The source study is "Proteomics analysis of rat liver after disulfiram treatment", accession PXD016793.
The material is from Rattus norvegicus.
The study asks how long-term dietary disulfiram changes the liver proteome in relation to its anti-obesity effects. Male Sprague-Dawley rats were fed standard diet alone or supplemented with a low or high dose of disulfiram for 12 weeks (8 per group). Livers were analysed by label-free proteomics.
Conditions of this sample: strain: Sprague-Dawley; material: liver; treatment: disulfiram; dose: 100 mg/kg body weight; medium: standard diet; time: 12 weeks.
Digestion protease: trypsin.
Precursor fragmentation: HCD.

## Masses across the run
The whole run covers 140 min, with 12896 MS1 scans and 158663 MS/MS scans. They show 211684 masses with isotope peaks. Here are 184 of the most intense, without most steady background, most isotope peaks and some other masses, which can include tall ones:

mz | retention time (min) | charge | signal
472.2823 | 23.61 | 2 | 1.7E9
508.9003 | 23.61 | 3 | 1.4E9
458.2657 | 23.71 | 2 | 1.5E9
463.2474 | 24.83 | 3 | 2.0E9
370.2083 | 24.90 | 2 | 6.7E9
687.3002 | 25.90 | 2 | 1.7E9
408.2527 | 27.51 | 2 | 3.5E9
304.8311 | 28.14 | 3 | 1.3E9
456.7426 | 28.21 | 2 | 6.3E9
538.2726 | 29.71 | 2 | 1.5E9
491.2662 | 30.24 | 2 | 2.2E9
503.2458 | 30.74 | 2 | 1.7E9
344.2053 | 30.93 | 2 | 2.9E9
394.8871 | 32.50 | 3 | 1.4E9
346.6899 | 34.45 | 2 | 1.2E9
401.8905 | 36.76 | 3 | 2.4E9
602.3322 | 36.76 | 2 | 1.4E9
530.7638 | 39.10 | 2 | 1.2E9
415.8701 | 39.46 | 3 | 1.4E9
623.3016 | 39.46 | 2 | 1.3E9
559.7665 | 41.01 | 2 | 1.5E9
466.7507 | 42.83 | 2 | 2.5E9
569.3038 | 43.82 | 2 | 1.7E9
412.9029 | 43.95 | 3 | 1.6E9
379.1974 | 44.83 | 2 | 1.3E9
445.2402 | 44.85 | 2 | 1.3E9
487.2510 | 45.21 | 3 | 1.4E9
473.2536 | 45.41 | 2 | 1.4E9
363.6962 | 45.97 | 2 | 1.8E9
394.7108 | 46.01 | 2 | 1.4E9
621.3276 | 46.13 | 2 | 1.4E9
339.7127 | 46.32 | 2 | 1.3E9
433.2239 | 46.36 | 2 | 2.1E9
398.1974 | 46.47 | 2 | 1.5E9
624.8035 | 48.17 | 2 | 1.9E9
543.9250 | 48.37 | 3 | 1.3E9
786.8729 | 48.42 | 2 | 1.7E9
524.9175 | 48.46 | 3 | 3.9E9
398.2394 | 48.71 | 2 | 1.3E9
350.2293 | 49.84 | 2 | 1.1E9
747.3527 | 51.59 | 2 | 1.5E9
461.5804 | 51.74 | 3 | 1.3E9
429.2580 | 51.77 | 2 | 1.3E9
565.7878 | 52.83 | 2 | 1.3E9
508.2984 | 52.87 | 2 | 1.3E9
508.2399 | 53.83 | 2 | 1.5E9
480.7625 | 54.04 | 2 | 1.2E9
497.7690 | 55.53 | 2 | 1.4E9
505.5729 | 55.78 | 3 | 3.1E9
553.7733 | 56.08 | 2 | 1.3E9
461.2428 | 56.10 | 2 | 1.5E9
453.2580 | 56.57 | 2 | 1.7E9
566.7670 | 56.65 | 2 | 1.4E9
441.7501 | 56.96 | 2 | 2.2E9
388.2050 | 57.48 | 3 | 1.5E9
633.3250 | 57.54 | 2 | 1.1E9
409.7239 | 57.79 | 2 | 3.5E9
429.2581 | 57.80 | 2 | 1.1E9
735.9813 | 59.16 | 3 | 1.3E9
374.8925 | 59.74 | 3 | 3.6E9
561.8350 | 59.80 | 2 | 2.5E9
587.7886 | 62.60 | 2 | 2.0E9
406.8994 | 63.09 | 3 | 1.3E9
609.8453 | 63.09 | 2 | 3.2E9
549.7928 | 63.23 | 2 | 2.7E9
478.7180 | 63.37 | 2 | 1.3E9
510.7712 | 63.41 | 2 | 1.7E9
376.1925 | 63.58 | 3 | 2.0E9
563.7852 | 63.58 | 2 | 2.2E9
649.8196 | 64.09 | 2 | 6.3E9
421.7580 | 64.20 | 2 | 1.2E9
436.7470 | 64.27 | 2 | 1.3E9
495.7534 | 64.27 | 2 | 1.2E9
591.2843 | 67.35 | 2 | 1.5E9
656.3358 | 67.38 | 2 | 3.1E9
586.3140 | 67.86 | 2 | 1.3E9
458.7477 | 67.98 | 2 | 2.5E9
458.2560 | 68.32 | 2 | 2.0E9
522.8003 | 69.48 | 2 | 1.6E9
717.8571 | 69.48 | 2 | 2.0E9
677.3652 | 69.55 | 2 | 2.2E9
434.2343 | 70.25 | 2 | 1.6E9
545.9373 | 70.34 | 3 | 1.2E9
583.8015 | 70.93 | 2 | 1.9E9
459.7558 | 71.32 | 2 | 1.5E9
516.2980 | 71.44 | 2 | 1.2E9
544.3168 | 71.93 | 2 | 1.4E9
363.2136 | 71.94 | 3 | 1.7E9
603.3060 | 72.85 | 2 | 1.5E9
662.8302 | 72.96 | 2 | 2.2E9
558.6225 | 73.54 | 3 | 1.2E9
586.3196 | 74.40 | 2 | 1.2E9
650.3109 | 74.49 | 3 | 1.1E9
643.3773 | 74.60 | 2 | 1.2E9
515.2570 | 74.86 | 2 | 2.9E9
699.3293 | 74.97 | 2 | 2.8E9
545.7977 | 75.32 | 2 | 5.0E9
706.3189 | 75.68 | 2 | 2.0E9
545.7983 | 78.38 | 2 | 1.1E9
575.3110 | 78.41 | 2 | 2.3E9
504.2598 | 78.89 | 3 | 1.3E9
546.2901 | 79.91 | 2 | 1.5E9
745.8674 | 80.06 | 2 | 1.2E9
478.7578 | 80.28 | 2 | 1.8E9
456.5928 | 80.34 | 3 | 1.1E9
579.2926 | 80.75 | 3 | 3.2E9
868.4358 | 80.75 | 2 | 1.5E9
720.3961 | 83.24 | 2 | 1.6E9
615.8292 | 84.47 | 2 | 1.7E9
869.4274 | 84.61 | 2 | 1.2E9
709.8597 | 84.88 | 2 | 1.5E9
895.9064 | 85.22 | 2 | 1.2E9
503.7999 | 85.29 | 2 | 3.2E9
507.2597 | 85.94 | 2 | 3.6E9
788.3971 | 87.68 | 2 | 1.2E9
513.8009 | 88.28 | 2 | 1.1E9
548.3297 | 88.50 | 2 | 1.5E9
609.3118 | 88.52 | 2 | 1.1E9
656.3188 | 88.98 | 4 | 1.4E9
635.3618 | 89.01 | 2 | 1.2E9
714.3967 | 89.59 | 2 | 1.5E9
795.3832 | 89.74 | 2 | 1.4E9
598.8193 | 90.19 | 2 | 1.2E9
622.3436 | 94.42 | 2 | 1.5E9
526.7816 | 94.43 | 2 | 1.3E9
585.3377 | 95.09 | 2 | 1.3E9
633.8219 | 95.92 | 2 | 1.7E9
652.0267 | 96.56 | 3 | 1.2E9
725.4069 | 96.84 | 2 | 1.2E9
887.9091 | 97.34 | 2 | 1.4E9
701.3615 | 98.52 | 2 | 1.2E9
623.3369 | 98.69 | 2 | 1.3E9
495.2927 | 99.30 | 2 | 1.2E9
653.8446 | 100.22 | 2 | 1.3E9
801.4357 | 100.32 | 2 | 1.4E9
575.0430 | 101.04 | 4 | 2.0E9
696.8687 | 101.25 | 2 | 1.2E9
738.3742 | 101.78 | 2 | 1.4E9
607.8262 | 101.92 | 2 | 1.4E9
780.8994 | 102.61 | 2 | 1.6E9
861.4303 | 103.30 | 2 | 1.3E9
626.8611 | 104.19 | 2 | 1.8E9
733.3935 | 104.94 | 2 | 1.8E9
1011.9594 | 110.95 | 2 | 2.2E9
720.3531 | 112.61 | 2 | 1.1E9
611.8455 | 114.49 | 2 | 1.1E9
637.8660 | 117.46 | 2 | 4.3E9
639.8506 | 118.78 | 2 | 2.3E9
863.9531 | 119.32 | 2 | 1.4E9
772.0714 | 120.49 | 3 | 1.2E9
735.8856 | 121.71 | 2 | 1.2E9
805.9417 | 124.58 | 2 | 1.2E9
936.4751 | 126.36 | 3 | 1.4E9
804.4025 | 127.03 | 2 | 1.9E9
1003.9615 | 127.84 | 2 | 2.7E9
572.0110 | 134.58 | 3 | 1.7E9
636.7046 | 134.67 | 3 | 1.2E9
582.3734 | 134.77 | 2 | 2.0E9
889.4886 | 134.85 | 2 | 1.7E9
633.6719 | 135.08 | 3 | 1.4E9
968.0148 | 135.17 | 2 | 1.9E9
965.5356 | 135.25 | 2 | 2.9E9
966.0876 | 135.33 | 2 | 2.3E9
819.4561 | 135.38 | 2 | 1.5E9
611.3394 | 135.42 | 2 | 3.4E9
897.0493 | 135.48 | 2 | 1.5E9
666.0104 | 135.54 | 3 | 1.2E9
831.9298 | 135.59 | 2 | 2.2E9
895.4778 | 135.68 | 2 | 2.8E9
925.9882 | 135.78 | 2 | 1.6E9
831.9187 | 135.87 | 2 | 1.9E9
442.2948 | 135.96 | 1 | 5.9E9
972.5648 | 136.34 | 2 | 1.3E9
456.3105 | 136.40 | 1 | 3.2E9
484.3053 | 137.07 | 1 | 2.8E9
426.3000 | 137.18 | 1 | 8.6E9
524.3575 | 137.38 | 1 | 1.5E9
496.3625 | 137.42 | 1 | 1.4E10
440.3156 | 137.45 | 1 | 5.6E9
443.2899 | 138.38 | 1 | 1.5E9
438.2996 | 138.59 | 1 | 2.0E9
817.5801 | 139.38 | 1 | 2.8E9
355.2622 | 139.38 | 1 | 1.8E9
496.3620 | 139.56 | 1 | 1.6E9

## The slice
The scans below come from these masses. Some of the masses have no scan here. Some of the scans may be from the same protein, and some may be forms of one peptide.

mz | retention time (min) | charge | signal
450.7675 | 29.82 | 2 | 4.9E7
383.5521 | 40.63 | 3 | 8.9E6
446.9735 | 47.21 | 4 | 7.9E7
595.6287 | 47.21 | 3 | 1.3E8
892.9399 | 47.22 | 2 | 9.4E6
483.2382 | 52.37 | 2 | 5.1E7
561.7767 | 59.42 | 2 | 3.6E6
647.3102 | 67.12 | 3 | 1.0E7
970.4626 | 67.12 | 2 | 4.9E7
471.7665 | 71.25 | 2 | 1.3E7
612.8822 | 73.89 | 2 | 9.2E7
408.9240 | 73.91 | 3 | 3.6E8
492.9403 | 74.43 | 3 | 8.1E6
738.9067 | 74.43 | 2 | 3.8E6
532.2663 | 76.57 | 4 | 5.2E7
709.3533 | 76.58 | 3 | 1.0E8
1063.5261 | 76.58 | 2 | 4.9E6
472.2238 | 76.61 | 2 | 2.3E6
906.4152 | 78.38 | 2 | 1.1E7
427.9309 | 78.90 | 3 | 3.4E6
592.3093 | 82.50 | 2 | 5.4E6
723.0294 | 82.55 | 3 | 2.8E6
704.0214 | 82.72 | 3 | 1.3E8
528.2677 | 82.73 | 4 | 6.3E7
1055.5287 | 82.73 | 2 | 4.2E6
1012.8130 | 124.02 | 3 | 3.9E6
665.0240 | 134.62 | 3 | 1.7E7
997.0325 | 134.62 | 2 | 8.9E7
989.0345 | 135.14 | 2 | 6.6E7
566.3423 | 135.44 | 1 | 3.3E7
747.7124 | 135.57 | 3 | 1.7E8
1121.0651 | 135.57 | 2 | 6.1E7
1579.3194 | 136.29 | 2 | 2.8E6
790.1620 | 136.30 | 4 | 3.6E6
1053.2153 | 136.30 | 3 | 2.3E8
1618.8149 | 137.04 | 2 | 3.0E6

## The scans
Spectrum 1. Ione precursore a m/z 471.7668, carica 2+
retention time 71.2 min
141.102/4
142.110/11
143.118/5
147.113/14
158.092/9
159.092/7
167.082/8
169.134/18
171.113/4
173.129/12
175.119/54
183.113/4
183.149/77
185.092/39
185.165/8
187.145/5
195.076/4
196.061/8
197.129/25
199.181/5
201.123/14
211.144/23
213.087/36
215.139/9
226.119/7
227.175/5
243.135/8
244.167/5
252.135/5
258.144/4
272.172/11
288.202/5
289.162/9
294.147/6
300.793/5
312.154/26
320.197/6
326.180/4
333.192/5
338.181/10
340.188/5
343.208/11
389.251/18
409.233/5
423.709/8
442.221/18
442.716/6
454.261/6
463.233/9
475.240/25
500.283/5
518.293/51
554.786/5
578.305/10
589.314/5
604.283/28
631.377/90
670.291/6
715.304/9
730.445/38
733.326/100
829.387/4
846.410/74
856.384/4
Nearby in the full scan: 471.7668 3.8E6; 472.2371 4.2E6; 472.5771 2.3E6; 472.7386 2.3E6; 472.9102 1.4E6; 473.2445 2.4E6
Peptide call: DPVIETIR
Certainty: confident, 99%
Fragment assignments: 175.12 y1, 288.20 y2, 389.25 y3, 518.29 y4, 631.38 y5, 730.45 y6, 213.09 b2, 312.15 b3, 158.09 y1-NH3, 500.28 y4-H2O, 195.08 b2-H2O, 294.15 b3-H2O, 185.09 a2

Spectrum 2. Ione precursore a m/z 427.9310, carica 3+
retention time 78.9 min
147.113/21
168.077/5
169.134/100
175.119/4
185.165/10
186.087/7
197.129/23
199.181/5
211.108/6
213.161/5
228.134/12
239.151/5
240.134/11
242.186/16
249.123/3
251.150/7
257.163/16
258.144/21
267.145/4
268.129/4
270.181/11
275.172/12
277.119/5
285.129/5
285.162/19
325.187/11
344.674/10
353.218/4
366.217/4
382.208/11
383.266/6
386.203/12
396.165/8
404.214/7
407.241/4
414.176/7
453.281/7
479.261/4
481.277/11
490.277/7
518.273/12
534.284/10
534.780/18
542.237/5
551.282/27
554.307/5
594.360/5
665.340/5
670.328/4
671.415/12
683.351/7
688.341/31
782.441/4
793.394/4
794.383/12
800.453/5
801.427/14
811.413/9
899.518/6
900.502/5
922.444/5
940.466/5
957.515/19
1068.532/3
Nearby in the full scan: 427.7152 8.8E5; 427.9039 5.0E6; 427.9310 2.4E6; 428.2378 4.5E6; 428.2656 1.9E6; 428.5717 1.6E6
Peptide call: [+57.0215]-VLIVEPEGIKK
Certainty: doubtful, 35%
Fragment assignments: 147.11 y1, 671.42 y6, 800.45 y7, 899.52 y8, 270.18 b2, 383.27 b3, 782.44 y7-H2O, 242.19 a2

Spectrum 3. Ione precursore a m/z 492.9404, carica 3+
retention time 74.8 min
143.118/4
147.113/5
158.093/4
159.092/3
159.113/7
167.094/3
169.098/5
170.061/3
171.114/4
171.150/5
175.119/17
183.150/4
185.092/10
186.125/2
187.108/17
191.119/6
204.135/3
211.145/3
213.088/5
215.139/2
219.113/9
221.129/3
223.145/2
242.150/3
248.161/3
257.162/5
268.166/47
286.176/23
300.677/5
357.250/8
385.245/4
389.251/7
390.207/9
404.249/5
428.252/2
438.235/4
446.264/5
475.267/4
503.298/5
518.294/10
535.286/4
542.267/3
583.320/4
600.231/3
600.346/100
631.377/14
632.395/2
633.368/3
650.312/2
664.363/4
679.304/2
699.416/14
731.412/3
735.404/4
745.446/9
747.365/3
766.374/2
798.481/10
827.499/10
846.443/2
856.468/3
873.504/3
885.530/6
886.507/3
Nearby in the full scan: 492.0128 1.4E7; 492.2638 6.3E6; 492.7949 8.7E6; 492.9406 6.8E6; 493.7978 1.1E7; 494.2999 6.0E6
Relative to scan 1, the neutral mass is about 534.28 Da heavier. Shared peaks include that scan's b2, y1, y3, y4 and y5. Shifted by that mass: scan 1's b3 to 846.44 (b8 here).
Peptide call: DPPPKDPVIETIR
Certainty: confident, 99%
Fragment assignments: 175.12 y1, 389.25 y3, 518.29 y4, 631.38 y5, 827.50 y7, 213.09 b2, 535.29 b5, 650.31 b6, 747.37 b7, 846.44 b8, 158.09 y1-NH3, 186.13 y3-H2O(2+), 185.09 a2
Probable co-eluting peptide: VSVVPLGTGR [z=2] - 187.11 b2, 286.18 b3, 385.25 b4, 390.21 y4, 503.30 y5, 600.35 y6, 699.42 y7, 798.48 y8

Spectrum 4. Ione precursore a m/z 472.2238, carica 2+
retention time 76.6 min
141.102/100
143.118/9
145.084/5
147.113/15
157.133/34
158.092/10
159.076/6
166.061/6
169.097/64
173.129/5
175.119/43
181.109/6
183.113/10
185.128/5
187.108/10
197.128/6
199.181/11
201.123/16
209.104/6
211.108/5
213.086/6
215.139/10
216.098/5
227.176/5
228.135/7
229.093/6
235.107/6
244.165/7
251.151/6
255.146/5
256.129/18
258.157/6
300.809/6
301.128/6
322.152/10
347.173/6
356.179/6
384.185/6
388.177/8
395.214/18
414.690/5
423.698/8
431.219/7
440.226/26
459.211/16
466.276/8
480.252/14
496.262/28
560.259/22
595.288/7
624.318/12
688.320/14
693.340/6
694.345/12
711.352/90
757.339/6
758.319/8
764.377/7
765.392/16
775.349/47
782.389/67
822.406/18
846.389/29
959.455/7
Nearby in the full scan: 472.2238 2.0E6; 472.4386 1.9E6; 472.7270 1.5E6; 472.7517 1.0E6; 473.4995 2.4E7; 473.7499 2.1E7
Peptide call: PASQTHM[+15.9949]R
Certainty: confident, 98%
Fragment assignments: 175.12 y1, 322.15 y2, 459.21 y3, 560.26 y4, 688.32 y5, 775.35 y6, 388.18 y6(2+), 846.39 y7, 423.70 y7(2+), 169.10 b2, 256.13 b3, 384.19 b4, 158.09 y1-NH3, 258.16 y2-CH4SO, 395.21 y3-CH4SO, 496.26 y4-CH4SO, 624.32 y5-CH4SO, 711.35 y6-CH4SO, 757.34 y6-H2O, 758.32 y6-NH3, 356.18 y6-CH4SO(2+), 782.39 y7-CH4SO, 414.69 y7-H2O(2+), 141.10 a2, 228.14 a3, 440.23 precursor-CH4SO(2+), 159.08 int AS, 216.10 int SQ

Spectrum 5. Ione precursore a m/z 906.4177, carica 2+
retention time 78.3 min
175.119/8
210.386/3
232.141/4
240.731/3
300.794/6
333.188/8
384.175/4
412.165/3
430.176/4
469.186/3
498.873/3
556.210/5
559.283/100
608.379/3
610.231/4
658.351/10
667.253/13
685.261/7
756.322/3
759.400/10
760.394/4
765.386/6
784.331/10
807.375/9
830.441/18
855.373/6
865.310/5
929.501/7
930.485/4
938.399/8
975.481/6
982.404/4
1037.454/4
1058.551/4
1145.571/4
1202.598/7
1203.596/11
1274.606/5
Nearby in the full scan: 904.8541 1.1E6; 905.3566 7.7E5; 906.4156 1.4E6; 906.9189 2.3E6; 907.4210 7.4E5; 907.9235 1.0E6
Peptide call: [-17.0265]-QSPGPC[+57.0215]GSEVATVPETGR
Certainty: confident, 99%
Fragment assignments: 175.12 y1, 232.14 y2, 333.19 y3, 559.28 y5, 658.35 y6, 759.40 y7, 830.44 y8, 929.50 y9, 1058.55 y10, 1145.57 y11, 1202.60 y12, 807.38 y16(2+), 610.23 b6, 667.25 b7, 982.40 b10, 865.31 b9-H2O, 412.17 int PGPC[+57.0215], 469.19 int PGPC[+57.0215]G

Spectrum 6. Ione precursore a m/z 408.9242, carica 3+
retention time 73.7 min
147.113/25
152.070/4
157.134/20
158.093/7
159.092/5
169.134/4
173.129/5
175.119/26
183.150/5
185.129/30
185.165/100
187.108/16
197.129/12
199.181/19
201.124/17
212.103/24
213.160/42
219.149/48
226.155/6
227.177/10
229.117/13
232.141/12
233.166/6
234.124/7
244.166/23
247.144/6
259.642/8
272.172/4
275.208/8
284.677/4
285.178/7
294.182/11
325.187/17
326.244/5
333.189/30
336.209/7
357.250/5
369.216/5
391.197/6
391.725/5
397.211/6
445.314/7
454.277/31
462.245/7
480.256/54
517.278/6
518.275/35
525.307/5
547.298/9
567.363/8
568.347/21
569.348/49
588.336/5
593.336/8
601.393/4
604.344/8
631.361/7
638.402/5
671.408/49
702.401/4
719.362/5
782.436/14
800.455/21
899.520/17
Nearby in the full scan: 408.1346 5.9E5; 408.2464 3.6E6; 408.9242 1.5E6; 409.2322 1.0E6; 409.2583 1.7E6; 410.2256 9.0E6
Peptide call: VLIVEPEGIKK
Certainty: confident, 99%
Fragment assignments: 147.11 y1, 275.21 y2, 445.31 y4, 671.41 y6, 336.21 y6(2+), 800.46 y7, 899.52 y8, 213.16 b2, 326.24 b3, 782.44 y7-H2O, 391.73 y7-H2O(2+), 185.17 a2, 397.21 int PEGI, 525.31 int PEGIK

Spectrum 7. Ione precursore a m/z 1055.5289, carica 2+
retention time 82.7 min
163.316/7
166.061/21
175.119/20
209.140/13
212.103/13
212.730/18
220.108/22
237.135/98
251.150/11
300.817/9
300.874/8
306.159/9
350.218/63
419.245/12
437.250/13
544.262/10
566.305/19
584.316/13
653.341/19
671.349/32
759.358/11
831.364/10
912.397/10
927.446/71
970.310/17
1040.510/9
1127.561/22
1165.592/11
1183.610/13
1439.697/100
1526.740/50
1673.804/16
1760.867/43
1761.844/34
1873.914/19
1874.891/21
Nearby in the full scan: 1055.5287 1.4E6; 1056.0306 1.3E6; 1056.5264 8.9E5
Peptide call: VHLSFSPSQSLPASQTHMR
Certainty: confident, 99%
Fragment assignments: 175.12 y1, 306.16 y2, 544.26 y4, 759.36 y6, 927.45 y8, 1127.56 y10, 1439.70 y13, 1526.74 y14, 1673.80 y15, 1873.91 y17, 237.14 b2, 350.22 b3, 437.25 b4, 584.32 b5, 671.35 b6, 1183.61 b11, 419.25 b4-H2O, 566.31 b5-H2O, 653.34 b6-H2O, 1165.59 b11-H2O, 209.14 a2, 251.15 int HL

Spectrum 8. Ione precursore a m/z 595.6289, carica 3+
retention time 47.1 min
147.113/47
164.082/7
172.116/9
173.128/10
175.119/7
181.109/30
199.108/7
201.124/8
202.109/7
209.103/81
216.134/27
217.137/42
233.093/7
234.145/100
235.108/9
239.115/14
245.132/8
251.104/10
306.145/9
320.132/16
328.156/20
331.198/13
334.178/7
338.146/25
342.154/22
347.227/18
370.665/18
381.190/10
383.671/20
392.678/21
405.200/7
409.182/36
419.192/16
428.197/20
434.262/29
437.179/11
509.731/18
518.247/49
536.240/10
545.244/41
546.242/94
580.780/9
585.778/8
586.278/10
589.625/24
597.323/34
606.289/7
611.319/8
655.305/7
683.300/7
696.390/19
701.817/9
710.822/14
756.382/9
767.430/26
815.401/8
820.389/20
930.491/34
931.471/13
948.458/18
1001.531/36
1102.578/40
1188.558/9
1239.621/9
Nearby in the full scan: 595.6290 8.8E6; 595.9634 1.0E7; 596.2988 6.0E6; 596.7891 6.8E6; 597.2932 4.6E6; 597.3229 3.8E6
Peptide call: HAEAHHTAYAVYSLSK
Certainty: confident, 99%
Fragment assignments: 147.11 y1, 234.15 y2, 347.23 y3, 434.26 y4, 597.32 y5, 696.39 y6, 767.43 y7, 930.49 y8, 1001.53 y9, 1102.58 y10, 209.10 b2, 338.15 b3, 409.18 b4, 546.24 b5, 683.30 b6, 342.15 b6(2+), 392.68 b7(2+), 428.20 b8(2+), 509.73 b9(2+), 545.24 b10(2+), 1188.56 b11, 216.13 y2-H2O, 611.32 y11-H2O(2+), 815.40 y15-H2O(2+), 320.13 b3-H2O, 383.67 b7-H2O(2+), 419.19 b8-H2O(2+), 536.24 b10-H2O(2+), 585.78 b11-H2O(2+), 710.82 b13-H2O(2+), 181.11 a2, 381.19 a4, 518.25 a5, 655.31 a6, 589.63 precursor-H2O(3+), 173.13 int SL-CO, 201.12 int SL, 233.09 int YS-H2O, 235.11 int AY, 239.12 int HT, 251.10 int YS, 306.15 int AYA, 334.18 int YAV, 586.28 b11-H2O(2+) iso1

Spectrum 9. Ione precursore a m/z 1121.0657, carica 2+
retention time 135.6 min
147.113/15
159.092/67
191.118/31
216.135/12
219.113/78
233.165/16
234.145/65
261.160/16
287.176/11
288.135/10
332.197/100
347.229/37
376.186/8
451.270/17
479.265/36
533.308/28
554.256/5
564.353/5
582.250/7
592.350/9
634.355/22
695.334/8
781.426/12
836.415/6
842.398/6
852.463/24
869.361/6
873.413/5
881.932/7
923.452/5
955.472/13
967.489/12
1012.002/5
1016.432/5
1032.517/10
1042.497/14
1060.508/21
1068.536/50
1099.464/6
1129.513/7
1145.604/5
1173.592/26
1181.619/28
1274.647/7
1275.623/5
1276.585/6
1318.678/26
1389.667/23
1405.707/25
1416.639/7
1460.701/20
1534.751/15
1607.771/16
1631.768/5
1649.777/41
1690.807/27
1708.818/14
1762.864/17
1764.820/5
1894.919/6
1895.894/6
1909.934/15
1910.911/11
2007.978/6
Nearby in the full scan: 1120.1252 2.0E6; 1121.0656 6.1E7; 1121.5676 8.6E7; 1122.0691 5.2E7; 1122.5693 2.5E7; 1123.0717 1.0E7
Peptide call: AFIFIDESHITDAFTWLSK
Certainty: confident, 99%
Fragment assignments: 147.11 y1, 234.15 y2, 347.23 y3, 533.31 y4, 634.36 y5, 781.43 y6, 852.46 y7, 967.49 y8, 1068.54 y9, 1181.62 y10, 1318.68 y11, 1405.71 y12, 1534.75 y13, 1649.78 y14, 1762.86 y15, 881.93 y15(2+), 1909.93 y16, 955.47 y16(2+), 1012.00 y17(2+), 219.11 b2, 332.20 b3, 479.27 b4, 592.35 b5, 836.42 b7, 923.45 b8, 1060.51 b9, 1173.59 b10, 1274.65 b11, 1389.67 b12, 695.33 b12(2+), 1460.70 b13, 1607.77 b14, 1708.82 b15, 2007.98 b17, 216.14 y2-H2O, 1631.77 y14-H2O, 1042.50 b9-H2O, 1690.81 b15-H2O, 191.12 a2, 451.27 a4, 564.35 a5, 1032.52 a9, 1145.60 a10, 233.17 int FI-CO, 261.16 int FI, 288.14 int TW, 376.19 int FID, 159.09 imm. W

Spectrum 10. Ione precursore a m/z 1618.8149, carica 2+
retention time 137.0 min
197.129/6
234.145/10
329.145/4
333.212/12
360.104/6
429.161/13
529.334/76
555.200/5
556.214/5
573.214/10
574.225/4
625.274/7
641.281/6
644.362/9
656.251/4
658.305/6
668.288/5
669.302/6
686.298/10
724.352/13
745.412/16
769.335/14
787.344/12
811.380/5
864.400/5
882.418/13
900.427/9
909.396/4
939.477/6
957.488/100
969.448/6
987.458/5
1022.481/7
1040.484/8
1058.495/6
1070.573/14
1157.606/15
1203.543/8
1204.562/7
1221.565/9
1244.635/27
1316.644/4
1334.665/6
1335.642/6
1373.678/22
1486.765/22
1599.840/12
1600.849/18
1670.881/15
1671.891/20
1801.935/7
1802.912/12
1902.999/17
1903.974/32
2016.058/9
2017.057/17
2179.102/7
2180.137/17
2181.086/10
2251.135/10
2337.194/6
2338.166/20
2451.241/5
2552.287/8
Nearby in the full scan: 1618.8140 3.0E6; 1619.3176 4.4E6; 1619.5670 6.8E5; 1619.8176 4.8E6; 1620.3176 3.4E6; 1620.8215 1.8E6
Peptide call: GGVDDEITLSAYITMALLESSLPDTDPVVSK
Certainty: confident, 99%
Fragment assignments: 234.15 y2, 333.21 y3, 529.33 y5, 644.36 y6, 745.41 y7, 957.49 y9, 1070.57 y10, 1157.61 y11, 1244.64 y12, 1373.68 y13, 1486.77 y14, 1599.84 y15, 1670.88 y16, 1801.94 y17, 2016.06 y19, 2179.10 y20, 2337.19 y22, 329.15 b4, 573.21 b6, 686.30 b7, 787.34 b8, 900.43 b9, 987.46 b10, 1058.50 b11, 1221.57 b12, 1334.67 b13, 939.48 y9-H2O, 555.20 b6-H2O, 668.29 b7-H2O, 769.34 b8-H2O, 882.42 b9-H2O, 969.45 b10-H2O, 1040.48 b11-H2O, 1203.54 b12-H2O, 1316.64 b13-H2O, 658.31 a7, 197.13 int PV, 360.10 int DDE, 429.16 int PDTD, 1600.85 y15 iso1, 1671.89 y16 iso1, 2017.06 y19 iso1

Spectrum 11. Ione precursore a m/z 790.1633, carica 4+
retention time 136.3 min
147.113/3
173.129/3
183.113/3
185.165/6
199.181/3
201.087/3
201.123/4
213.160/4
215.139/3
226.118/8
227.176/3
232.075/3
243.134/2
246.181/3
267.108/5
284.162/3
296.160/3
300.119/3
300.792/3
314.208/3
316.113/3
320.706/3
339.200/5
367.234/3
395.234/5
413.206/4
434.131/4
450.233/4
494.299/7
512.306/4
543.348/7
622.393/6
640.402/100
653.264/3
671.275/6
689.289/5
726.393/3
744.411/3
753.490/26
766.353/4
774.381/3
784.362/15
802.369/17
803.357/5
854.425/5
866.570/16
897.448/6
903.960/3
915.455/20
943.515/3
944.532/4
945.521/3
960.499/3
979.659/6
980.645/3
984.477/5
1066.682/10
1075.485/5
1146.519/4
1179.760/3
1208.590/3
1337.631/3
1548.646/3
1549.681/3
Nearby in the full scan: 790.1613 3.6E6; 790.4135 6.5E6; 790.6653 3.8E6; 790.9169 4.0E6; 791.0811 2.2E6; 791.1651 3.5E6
Peptide call: EHTFSSLLC[+57.0215]ASDAELSETLSLLLPPTVVK
Certainty: confident, 99%
Fragment assignments: 147.11 y1, 246.18 y2, 173.13 y3(2+), 543.35 y5, 640.40 y6, 320.71 y6(2+), 753.49 y7, 866.57 y8, 979.66 y9, 1066.68 y10, 1179.76 y11, 267.11 b2, 689.29 b6, 802.37 b7, 915.46 b8, 1075.49 b9, 1146.52 b10, 1548.65 b14, 215.14 y4-NH3(2+), 622.39 y6-H2O, 671.28 b6-H2O, 784.36 b7-H2O, 897.45 b8-H2O, 774.38 a7, 183.11 int SL-H2O, 199.18 int LL-CO, 201.09 int AE, 201.12 int SL, 227.18 int LL, 232.08 int C[+57.0215]A, 243.13 int EL, 296.16 int PPT, 314.21 int SLL, 316.11 int DAE, 434.13 int C[+57.0215]ASD, 494.30 int PPTVV

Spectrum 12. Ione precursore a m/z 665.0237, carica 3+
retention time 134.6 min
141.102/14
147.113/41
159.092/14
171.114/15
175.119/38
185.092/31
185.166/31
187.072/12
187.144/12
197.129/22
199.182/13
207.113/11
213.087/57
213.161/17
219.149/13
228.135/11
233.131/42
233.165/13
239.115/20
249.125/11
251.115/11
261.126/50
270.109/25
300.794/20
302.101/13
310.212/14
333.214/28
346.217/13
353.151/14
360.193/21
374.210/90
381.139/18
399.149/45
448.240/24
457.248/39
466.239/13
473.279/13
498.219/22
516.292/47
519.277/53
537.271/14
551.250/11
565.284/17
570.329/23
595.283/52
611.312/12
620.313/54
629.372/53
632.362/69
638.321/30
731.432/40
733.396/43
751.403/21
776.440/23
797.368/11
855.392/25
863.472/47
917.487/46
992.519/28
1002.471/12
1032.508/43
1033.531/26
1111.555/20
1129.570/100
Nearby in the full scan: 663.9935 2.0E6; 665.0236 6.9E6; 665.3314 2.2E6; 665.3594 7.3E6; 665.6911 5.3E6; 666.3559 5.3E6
Peptide call: M[+15.9949]LIYTILPDGEVIADSVK
Certainty: confident, 99%
Fragment assignments: 147.11 y1, 333.21 y3, 448.24 y4, 519.28 y5, 632.36 y6, 731.43 y7, 917.49 y9, 1032.51 y10, 1129.57 y11, 565.28 y11(2+), 261.13 b2, 374.21 b3, 537.27 b4, 638.32 b5, 751.40 b6, 1111.56 y11-H2O, 197.13 b2-CH4SO, 310.21 b3-CH4SO, 473.28 b4-CH4SO, 620.31 b5-H2O, 733.40 b6-H2O, 233.13 a2, 346.22 a3, 185.09 int PD-CO, 185.17 int VI-CO, 187.07 int GE, 213.09 int PD, 213.16 int VI, 270.11 int PDG, 399.15 int PDGE, 498.22 int PDGEV

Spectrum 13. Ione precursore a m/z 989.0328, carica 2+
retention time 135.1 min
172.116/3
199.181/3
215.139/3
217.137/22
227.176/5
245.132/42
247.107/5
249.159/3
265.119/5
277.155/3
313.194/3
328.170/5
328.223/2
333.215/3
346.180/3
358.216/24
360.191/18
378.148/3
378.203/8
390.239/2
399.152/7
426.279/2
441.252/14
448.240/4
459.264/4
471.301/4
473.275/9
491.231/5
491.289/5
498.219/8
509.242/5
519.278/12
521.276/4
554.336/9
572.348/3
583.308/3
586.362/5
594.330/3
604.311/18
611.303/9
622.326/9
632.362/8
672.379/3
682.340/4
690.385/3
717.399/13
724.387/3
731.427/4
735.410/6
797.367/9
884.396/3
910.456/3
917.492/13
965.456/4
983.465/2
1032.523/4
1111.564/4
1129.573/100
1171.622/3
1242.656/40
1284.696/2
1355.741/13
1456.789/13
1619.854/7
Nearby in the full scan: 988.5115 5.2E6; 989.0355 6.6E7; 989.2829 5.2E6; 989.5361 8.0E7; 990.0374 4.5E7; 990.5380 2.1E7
Compared with scan 12, this peptide measures about 16.00 Da lighter. Recurring here: scan 12's y3, y4, y5, y6, y7, y9, y10 and y11. Moved by the same mass: scan 12's b2 to 245.13, b3 to 358.22, b4 to 521.28, b5 to 622.33, b6 to 735.41.
Peptide call: MLIYTILPDGEVIADSVK
Certainty: confident, 99%
Fragment assignments: 333.22 y3, 448.24 y4, 519.28 y5, 632.36 y6, 731.43 y7, 917.49 y9, 1032.52 y10, 1129.57 y11, 1242.66 y12, 1355.74 y13, 1456.79 y14, 1619.85 y15, 245.13 b2, 358.22 b3, 521.28 b4, 622.33 b5, 735.41 b6, 1111.56 y11-H2O, 604.31 b5-H2O, 717.40 b6-H2O, 217.14 a2, 594.33 a5, 199.18 int LI-CO, 215.14 int TI, 227.18 int LI, 247.11 int YT-H2O, 249.16 int IY-CO, 265.12 int YT, 277.16 int IY, 328.22 int TIL, 360.19 int IYT-H2O, 378.20 int IYT, 390.24 int LIY, 399.15 int PDGE, 491.29 int LIYT, 498.22 int PDGEV, 611.30 int PDGEVI

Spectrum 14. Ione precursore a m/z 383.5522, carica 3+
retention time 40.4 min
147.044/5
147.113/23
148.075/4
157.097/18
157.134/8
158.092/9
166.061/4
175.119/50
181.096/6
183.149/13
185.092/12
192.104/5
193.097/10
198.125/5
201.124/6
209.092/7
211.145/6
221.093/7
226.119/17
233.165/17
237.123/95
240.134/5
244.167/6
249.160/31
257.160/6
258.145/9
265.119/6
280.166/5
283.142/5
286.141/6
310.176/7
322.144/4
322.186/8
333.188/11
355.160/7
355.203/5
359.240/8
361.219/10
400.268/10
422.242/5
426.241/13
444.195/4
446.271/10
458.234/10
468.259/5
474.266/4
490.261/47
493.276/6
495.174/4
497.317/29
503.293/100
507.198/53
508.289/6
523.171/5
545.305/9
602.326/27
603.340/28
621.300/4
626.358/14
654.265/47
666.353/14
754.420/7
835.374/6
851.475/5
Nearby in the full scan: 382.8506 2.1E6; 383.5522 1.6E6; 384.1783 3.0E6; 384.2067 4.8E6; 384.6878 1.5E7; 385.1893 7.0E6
Peptide call: SPLPQEPPRK
Certainty: confident, 99%
Fragment assignments: 147.11 y1, 400.27 y3, 497.32 y4, 249.16 y4(2+), 626.36 y5, 754.42 y6, 851.48 y7, 426.24 y7(2+), 185.09 b2, 474.27 y8-NH3(2+), 280.17 b3-H2O, 157.10 a2

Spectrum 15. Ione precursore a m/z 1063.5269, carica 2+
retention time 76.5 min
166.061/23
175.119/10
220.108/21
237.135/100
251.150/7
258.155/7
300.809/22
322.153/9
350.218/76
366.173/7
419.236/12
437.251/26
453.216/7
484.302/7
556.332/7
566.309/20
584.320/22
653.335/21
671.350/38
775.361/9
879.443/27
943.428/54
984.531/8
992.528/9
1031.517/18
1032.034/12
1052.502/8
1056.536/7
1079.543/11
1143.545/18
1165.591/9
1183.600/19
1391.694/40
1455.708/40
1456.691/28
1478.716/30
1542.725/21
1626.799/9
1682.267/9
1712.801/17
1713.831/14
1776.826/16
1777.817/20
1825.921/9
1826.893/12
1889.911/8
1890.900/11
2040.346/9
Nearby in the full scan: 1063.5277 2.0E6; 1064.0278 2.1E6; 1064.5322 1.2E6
Against scan 7, this peptide measures about 16.00 Da heavier. Shared peaks include scan 7's b2, b3, b4, b5, b6, b11 and y1. Shifted by that mass: that scan's y2 to 322.15, y6 to 775.36, y8 to 943.43, y10 to 1143.55, y13 to 1455.71.
Peptide call: VHLSFSPSQSLPASQTHM[+15.9949]R
Certainty: confident, 99%
Fragment assignments: 175.12 y1, 322.15 y2, 775.36 y6, 943.43 y8, 1056.54 y9, 1143.55 y10, 1455.71 y13, 1542.73 y14, 1776.83 y16, 1889.91 y17, 237.14 b2, 350.22 b3, 437.25 b4, 584.32 b5, 671.35 b6, 1183.60 b11, 258.16 y2-CH4SO, 879.44 y8-CH4SO, 992.53 y9-CH4SO, 1391.69 y13-CH4SO, 1825.92 y17-CH4SO, 419.24 b4-H2O, 566.31 b5-H2O, 653.34 b6-H2O, 1052.50 b10-H2O, 1165.59 b11-H2O, 251.15 int HL, 1777.82 y16 iso1, 1890.90 y17 iso1

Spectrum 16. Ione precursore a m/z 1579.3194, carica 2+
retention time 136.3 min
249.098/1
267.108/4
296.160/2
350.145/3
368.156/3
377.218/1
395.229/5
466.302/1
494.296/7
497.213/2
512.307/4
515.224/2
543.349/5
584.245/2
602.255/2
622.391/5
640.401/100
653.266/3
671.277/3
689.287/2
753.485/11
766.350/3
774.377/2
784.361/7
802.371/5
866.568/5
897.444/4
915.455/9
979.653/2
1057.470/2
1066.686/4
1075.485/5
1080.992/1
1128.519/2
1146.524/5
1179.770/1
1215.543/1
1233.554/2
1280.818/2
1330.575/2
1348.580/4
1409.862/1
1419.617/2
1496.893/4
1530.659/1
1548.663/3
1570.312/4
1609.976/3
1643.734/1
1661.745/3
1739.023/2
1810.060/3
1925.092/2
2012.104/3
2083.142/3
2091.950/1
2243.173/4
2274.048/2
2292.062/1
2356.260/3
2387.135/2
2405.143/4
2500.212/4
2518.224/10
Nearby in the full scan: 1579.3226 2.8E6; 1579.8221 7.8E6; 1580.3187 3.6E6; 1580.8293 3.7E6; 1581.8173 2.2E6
Same neutral mass as scan 11, in a different charge state and at about the same time. The peaks in common include scan 11's b14, y5, y6, y7, y8, y9, y10 and y11.
Peptide call: EHTFSSLLC[+57.0215]ASDAELSETLSLLLPPTVVK
Certainty: confident, 99%
Fragment assignments: 543.35 y5, 640.40 y6, 753.49 y7, 866.57 y8, 979.65 y9, 1066.69 y10, 1179.77 y11, 1280.82 y12, 1409.86 y13, 1496.89 y14, 1609.98 y15, 1739.02 y16, 1810.06 y17, 1925.09 y18, 2012.10 y19, 2083.14 y20, 2243.17 y21, 2356.26 y22, 267.11 b2, 368.16 b3, 515.22 b4, 602.26 b5, 689.29 b6, 802.37 b7, 915.46 b8, 1075.49 b9, 1146.52 b10, 1233.55 b11, 1348.58 b12, 1419.62 b13, 1548.66 b14, 1661.75 b15, 2091.95 b19, 2292.06 b21, 2405.14 b22, 2518.22 b23, 622.39 y6-H2O, 249.10 b2-H2O, 350.15 b3-H2O, 497.21 b4-H2O, 584.25 b5-H2O, 671.28 b6-H2O, 784.36 b7-H2O, 897.44 b8-H2O, 1057.47 b9-H2O, 1128.52 b10-H2O, 1215.54 b11-H2O, 1330.58 b12-H2O, 1530.66 b14-H2O, 1643.73 b15-H2O, 1080.99 b20-H2O(2+), 2274.05 b21-H2O, 2387.14 b22-H2O, 2500.21 b23-H2O, 774.38 a7, 1570.31 precursor-H2O(2+), 296.16 int PPT, 395.23 int PPTV, 494.30 int PPTVV

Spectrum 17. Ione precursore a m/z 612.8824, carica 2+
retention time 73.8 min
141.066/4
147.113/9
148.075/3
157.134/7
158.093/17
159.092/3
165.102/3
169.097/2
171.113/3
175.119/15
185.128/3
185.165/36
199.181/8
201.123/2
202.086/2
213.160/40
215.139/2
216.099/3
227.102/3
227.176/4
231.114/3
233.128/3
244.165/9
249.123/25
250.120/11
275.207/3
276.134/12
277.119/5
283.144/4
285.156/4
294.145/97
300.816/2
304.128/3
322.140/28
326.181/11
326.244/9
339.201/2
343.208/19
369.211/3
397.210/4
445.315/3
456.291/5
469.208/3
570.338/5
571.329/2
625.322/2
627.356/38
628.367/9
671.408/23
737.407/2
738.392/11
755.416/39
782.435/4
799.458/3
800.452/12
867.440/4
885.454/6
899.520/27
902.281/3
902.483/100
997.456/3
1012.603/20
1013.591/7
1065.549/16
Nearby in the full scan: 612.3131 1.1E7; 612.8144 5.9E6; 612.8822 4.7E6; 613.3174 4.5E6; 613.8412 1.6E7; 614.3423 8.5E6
Same neutral mass as scan 6, at another charge and at about the same time. The peaks in common include that scan's b2, b3, y1, y2, y4, y6, y7 and y8.
Peptide call: VLIVEPEGIKK
Certainty: confident, 99%
Fragment assignments: 147.11 y1, 275.21 y2, 445.32 y4, 671.41 y6, 800.45 y7, 899.52 y8, 1012.60 y9, 213.16 b2, 326.24 b3, 782.44 y7-H2O, 185.17 a2, 397.21 int PEGI

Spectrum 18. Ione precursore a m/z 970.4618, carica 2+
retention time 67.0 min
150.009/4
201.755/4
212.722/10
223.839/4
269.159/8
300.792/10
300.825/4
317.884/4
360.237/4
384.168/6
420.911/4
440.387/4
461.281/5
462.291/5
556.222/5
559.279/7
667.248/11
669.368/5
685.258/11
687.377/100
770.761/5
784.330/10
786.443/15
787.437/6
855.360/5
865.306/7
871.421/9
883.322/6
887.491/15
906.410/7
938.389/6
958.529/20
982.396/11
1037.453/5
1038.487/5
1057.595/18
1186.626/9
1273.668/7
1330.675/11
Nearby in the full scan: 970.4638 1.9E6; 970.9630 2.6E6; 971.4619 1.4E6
Compared with scan 5, this peptide measures about 128.09 Da heavier. The peaks in common include that scan's b7 and b10. Moved by the same mass: scan 5's y2 to 360.24 (y3 here), y3 to 461.28 (y4 here), y5 to 687.38 (y6 here), y6 to 786.44 (y7 here), y7 to 887.49 (y8 here).
Peptide call: [-17.0265]-QSPGPC[+57.0215]GSEVATVPETGRK
Certainty: confident, 99%
Fragment assignments: 360.24 y3, 461.28 y4, 687.38 y6, 786.44 y7, 887.49 y8, 958.53 y9, 1057.60 y10, 1273.67 y12, 871.42 y17(2+), 667.25 b7, 883.32 b9, 982.40 b10, 669.37 y6-H2O, 865.31 b9-H2O

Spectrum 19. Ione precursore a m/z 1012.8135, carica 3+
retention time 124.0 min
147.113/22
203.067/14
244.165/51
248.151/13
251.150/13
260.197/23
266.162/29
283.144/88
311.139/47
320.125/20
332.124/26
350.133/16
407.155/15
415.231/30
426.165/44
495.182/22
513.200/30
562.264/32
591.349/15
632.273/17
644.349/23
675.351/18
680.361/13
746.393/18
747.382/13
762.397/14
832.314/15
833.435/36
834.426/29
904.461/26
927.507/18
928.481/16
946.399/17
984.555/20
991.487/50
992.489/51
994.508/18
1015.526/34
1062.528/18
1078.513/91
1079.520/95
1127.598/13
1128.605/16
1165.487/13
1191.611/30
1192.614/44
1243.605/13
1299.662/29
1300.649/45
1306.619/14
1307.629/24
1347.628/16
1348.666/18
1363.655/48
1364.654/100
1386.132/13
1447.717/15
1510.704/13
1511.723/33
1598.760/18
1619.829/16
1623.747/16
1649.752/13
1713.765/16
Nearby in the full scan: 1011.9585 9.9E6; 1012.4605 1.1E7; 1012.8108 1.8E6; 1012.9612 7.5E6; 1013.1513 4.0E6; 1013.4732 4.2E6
Peptide call: HKDGSYSAFGDHN[+0.9840]GQGQGNTWLTAFVLK
Certainty: doubtful, 30%
Fragment assignments: 147.11 y1, 260.20 y2, 1619.83 y15, 1386.13 y26(2+), 266.16 b2, 1165.49 b11, 248.15 b2-H2O

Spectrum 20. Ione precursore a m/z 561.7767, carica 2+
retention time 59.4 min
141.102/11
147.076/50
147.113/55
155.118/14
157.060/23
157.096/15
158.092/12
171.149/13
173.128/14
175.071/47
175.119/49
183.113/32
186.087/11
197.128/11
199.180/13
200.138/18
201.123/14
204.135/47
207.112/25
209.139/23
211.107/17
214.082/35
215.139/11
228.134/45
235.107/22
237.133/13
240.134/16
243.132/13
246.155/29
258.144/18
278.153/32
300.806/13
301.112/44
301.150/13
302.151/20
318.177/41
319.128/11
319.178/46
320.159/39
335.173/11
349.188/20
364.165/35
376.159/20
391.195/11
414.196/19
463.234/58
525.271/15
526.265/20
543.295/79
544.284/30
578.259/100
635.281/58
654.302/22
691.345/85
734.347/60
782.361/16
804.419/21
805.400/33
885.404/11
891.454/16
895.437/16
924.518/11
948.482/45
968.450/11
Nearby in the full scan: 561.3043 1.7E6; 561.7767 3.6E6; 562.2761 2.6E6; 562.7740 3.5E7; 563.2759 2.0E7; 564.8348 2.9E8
Peptide call: SSGSLLN[+0.9840]NAMK
Certainty: fairly confident, 95%
Fragment assignments: 147.11 y1, 278.15 y2, 349.19 y3, 463.23 y4, 578.26 y5, 691.35 y6, 891.45 y8, 948.48 y9, 175.07 b2, 319.13 b4, 157.06 b2-H2O, 214.08 b3-H2O, 301.11 b4-H2O, 414.20 b5-H2O, 147.08 a2, 240.13 int GSL-H2O, 258.14 int GSL

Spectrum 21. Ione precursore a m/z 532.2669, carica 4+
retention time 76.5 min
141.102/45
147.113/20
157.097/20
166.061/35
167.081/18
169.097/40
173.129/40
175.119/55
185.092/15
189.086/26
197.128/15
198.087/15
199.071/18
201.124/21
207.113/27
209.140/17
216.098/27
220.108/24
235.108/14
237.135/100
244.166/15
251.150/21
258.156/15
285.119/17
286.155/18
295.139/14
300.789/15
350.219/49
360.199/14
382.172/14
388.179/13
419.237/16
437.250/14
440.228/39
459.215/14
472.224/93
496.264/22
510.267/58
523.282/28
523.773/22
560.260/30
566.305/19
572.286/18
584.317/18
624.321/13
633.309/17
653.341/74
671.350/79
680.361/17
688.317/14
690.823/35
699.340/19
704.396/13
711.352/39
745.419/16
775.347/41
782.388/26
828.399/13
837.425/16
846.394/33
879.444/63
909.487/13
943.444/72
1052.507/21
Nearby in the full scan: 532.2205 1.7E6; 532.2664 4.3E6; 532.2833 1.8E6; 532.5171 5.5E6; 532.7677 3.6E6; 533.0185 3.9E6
The same neutral mass as scan 15, in a different charge state and at about the same time. Shared peaks include scan 15's b2, b3, b4, b5, b6, y1, y6 and y8.
Peptide call: VHLSFSPSQSLPASQTHM[+15.9949]R
Certainty: confident, 99%
Fragment assignments: 175.12 y1, 459.22 y3, 560.26 y4, 688.32 y5, 775.35 y6, 388.18 y6(2+), 846.39 y7, 943.44 y8, 472.22 y8(2+), 572.29 y10(2+), 237.14 b2, 350.22 b3, 437.25 b4, 584.32 b5, 671.35 b6, 258.16 y2-CH4SO, 496.26 y4-CH4SO, 624.32 y5-CH4SO, 782.39 y7-CH4SO, 879.44 y8-CH4SO, 440.23 y8-CH4SO(2+), 419.24 b4-H2O, 566.31 b5-H2O, 653.34 b6-H2O, 837.43 b8-H2O, 1052.51 b10-H2O, 711.35 b14-NH3(2+), 209.14 a2, 141.10 int PA-CO, 157.10 int SP-CO, 167.08 int SP-H2O, 169.10 int PA, 173.13 int LS-CO, 185.09 int SP, 198.09 int SQ-H2O, 201.12 int LS, 207.11 int SF-CO, 216.10 int SQ, 235.11 int SF, 251.15 int HL

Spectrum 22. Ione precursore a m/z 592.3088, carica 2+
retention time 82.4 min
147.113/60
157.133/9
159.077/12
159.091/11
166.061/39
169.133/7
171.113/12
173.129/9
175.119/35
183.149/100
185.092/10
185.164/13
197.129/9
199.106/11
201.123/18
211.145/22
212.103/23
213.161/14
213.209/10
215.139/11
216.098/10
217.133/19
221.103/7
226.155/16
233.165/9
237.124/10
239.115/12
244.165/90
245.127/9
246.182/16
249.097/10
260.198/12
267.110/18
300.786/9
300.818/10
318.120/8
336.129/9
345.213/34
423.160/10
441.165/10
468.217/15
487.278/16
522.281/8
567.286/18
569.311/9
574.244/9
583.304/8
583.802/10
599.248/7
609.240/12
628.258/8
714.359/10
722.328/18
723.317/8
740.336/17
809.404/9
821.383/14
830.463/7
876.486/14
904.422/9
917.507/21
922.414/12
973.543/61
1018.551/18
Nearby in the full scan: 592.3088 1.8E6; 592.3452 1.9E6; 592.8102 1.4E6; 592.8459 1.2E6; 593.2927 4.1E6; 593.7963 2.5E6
Peptide call: [+27.9949]-HTSSWLVTPK
Certainty: fairly confident, 90%
Fragment assignments: 147.11 y1, 244.17 y2, 345.21 y3, 917.51 y8, 1018.55 y9, 166.06 b1, 267.11 b2, 740.34 b6, 226.16 y2-H2O, 249.10 b2-H2O, 336.13 b3-H2O, 423.16 b4-H2O, 609.24 b5-H2O, 722.33 b6-H2O, 239.12 a2, 583.30 precursor-H2O(2+), 159.09 imm. W, 583.80 precursor-H2O(2+) iso1

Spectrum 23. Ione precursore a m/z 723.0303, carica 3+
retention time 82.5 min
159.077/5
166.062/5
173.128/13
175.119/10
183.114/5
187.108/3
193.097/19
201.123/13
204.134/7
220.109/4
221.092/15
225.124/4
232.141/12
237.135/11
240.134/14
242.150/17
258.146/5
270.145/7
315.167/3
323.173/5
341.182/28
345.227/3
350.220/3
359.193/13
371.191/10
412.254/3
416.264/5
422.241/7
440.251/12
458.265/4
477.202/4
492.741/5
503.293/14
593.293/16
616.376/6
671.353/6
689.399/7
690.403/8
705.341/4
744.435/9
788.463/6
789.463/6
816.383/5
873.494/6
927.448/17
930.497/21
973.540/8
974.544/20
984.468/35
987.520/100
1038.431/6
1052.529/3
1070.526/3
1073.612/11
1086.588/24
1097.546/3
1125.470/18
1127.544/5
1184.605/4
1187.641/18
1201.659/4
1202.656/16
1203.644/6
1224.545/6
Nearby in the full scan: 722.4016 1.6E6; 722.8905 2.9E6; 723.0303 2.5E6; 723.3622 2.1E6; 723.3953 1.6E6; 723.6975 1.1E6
Peptide call: VHLSFSPSQSLPASQTH[+57.0215]MR
Certainty: doubtful, 35%
Fragment assignments: 175.12 y1, 816.38 y6, 984.47 y8, 492.74 y8(2+), 1097.55 y9, 1184.61 y10, 237.14 b2, 350.22 b3, 671.35 b6, 1070.53 b10, 1052.53 b10-H2O

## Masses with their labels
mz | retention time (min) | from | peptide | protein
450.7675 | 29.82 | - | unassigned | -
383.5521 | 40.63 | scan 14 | SPLPQEPPRK | A1i3
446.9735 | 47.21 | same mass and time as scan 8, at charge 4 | HAEAHHTAYAVYSLSK | A1i3 (or a close relative)
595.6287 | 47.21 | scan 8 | HAEAHHTAYAVYSLSK | A1i3 (or a close relative)
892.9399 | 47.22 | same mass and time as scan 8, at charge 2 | HAEAHHTAYAVYSLSK | A1i3 (or a close relative)
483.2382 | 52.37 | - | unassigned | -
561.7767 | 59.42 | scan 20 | SSGSLLN[+0.9840]NAMK | A1i3 (or a close relative)
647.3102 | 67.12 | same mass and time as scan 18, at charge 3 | [-17.0265]-QSPGPC[+57.0215]GSEVATVPETGRK | A1i3
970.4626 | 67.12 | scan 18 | [-17.0265]-QSPGPC[+57.0215]GSEVATVPETGRK | A1i3
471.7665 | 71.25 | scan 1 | DPVIETIR | A1i3 (or a close relative)
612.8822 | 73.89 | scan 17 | VLIVEPEGIKK | A1i3 (or a close relative)
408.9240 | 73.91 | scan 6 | VLIVEPEGIKK | A1i3 (or a close relative)
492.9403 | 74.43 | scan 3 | DPPPKDPVIETIR | A1i3 (or a close relative)
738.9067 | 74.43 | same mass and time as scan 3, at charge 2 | DPPPKDPVIETIR | A1i3 (or a close relative)
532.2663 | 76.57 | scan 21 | VHLSFSPSQSLPASQTHM[+15.9949]R | A1i3 (or a close relative)
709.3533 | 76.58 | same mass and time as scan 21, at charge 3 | VHLSFSPSQSLPASQTHM[+15.9949]R | A1i3 (or a close relative)
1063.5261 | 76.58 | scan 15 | VHLSFSPSQSLPASQTHM[+15.9949]R | A1i3 (or a close relative)
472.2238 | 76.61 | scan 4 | PASQTHM[+15.9949]R | A1i3 (or a close relative)
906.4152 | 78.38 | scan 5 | [-17.0265]-QSPGPC[+57.0215]GSEVATVPETGR | A1i3
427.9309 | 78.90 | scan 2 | [+57.0215]-VLIVEPEGIKK (only a guess) | A1i3 (or a close relative), if the peptide is right
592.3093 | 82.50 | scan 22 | [+27.9949]-HTSSWLVTPK | A1i3 (or a close relative)
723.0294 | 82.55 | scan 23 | VHLSFSPSQSLPASQTH[+57.0215]MR (only a guess) | A1i3 (or a close relative), if the peptide is right
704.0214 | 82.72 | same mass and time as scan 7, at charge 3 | VHLSFSPSQSLPASQTHMR | A1i3 (or a close relative)
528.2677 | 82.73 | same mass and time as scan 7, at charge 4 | VHLSFSPSQSLPASQTHMR | A1i3 (or a close relative)
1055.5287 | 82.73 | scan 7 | VHLSFSPSQSLPASQTHMR | A1i3 (or a close relative)
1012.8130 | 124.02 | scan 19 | HKDGSYSAFGDHN[+0.9840]GQGQGNTWLTAFVLK (only a guess) | A1i3 (or a close relative), if the peptide is right
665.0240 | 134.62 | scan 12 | M[+15.9949]LIYTILPDGEVIADSVK | A1i3 (or a close relative)
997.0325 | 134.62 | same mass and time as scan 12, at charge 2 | M[+15.9949]LIYTILPDGEVIADSVK | A1i3 (or a close relative)
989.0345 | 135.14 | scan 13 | MLIYTILPDGEVIADSVK | A1i3 (or a close relative)
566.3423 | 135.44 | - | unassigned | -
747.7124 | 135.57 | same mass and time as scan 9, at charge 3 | AFIFIDESHITDAFTWLSK | A1i3 (or a close relative)
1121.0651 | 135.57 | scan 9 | AFIFIDESHITDAFTWLSK | A1i3 (or a close relative)
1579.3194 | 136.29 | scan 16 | EHTFSSLLC[+57.0215]ASDAELSETLSLLLPPTVVK | A1i3 (or a close relative)
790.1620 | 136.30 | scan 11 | EHTFSSLLC[+57.0215]ASDAELSETLSLLLPPTVVK | A1i3 (or a close relative)
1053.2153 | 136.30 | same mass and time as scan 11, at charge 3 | EHTFSSLLC[+57.0215]ASDAELSETLSLLLPPTVVK | A1i3 (or a close relative)
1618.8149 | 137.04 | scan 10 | GGVDDEITLSAYITMALLESSLPDTDPVVSK | A1i3 (or a close relative)

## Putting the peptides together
- Scans 1, 3, 4, 5, 6, 7, 8, 9, 10, 11, 12, 13, 14, 15, 16, 17, 18, 20, 21 and 22: 15 peptides of Alpha-1-inhibitor 3 (A1i3, P14046). These scans cover residues 439-454, 540-557, 568-586, 713-735, 857-866, 881-899, 905-944, 1057-1075 and 1085-1126 of its 1477 residues. 12 of the peptides could also come from a close relative. Scans 2, 19 and 23 may belong here too.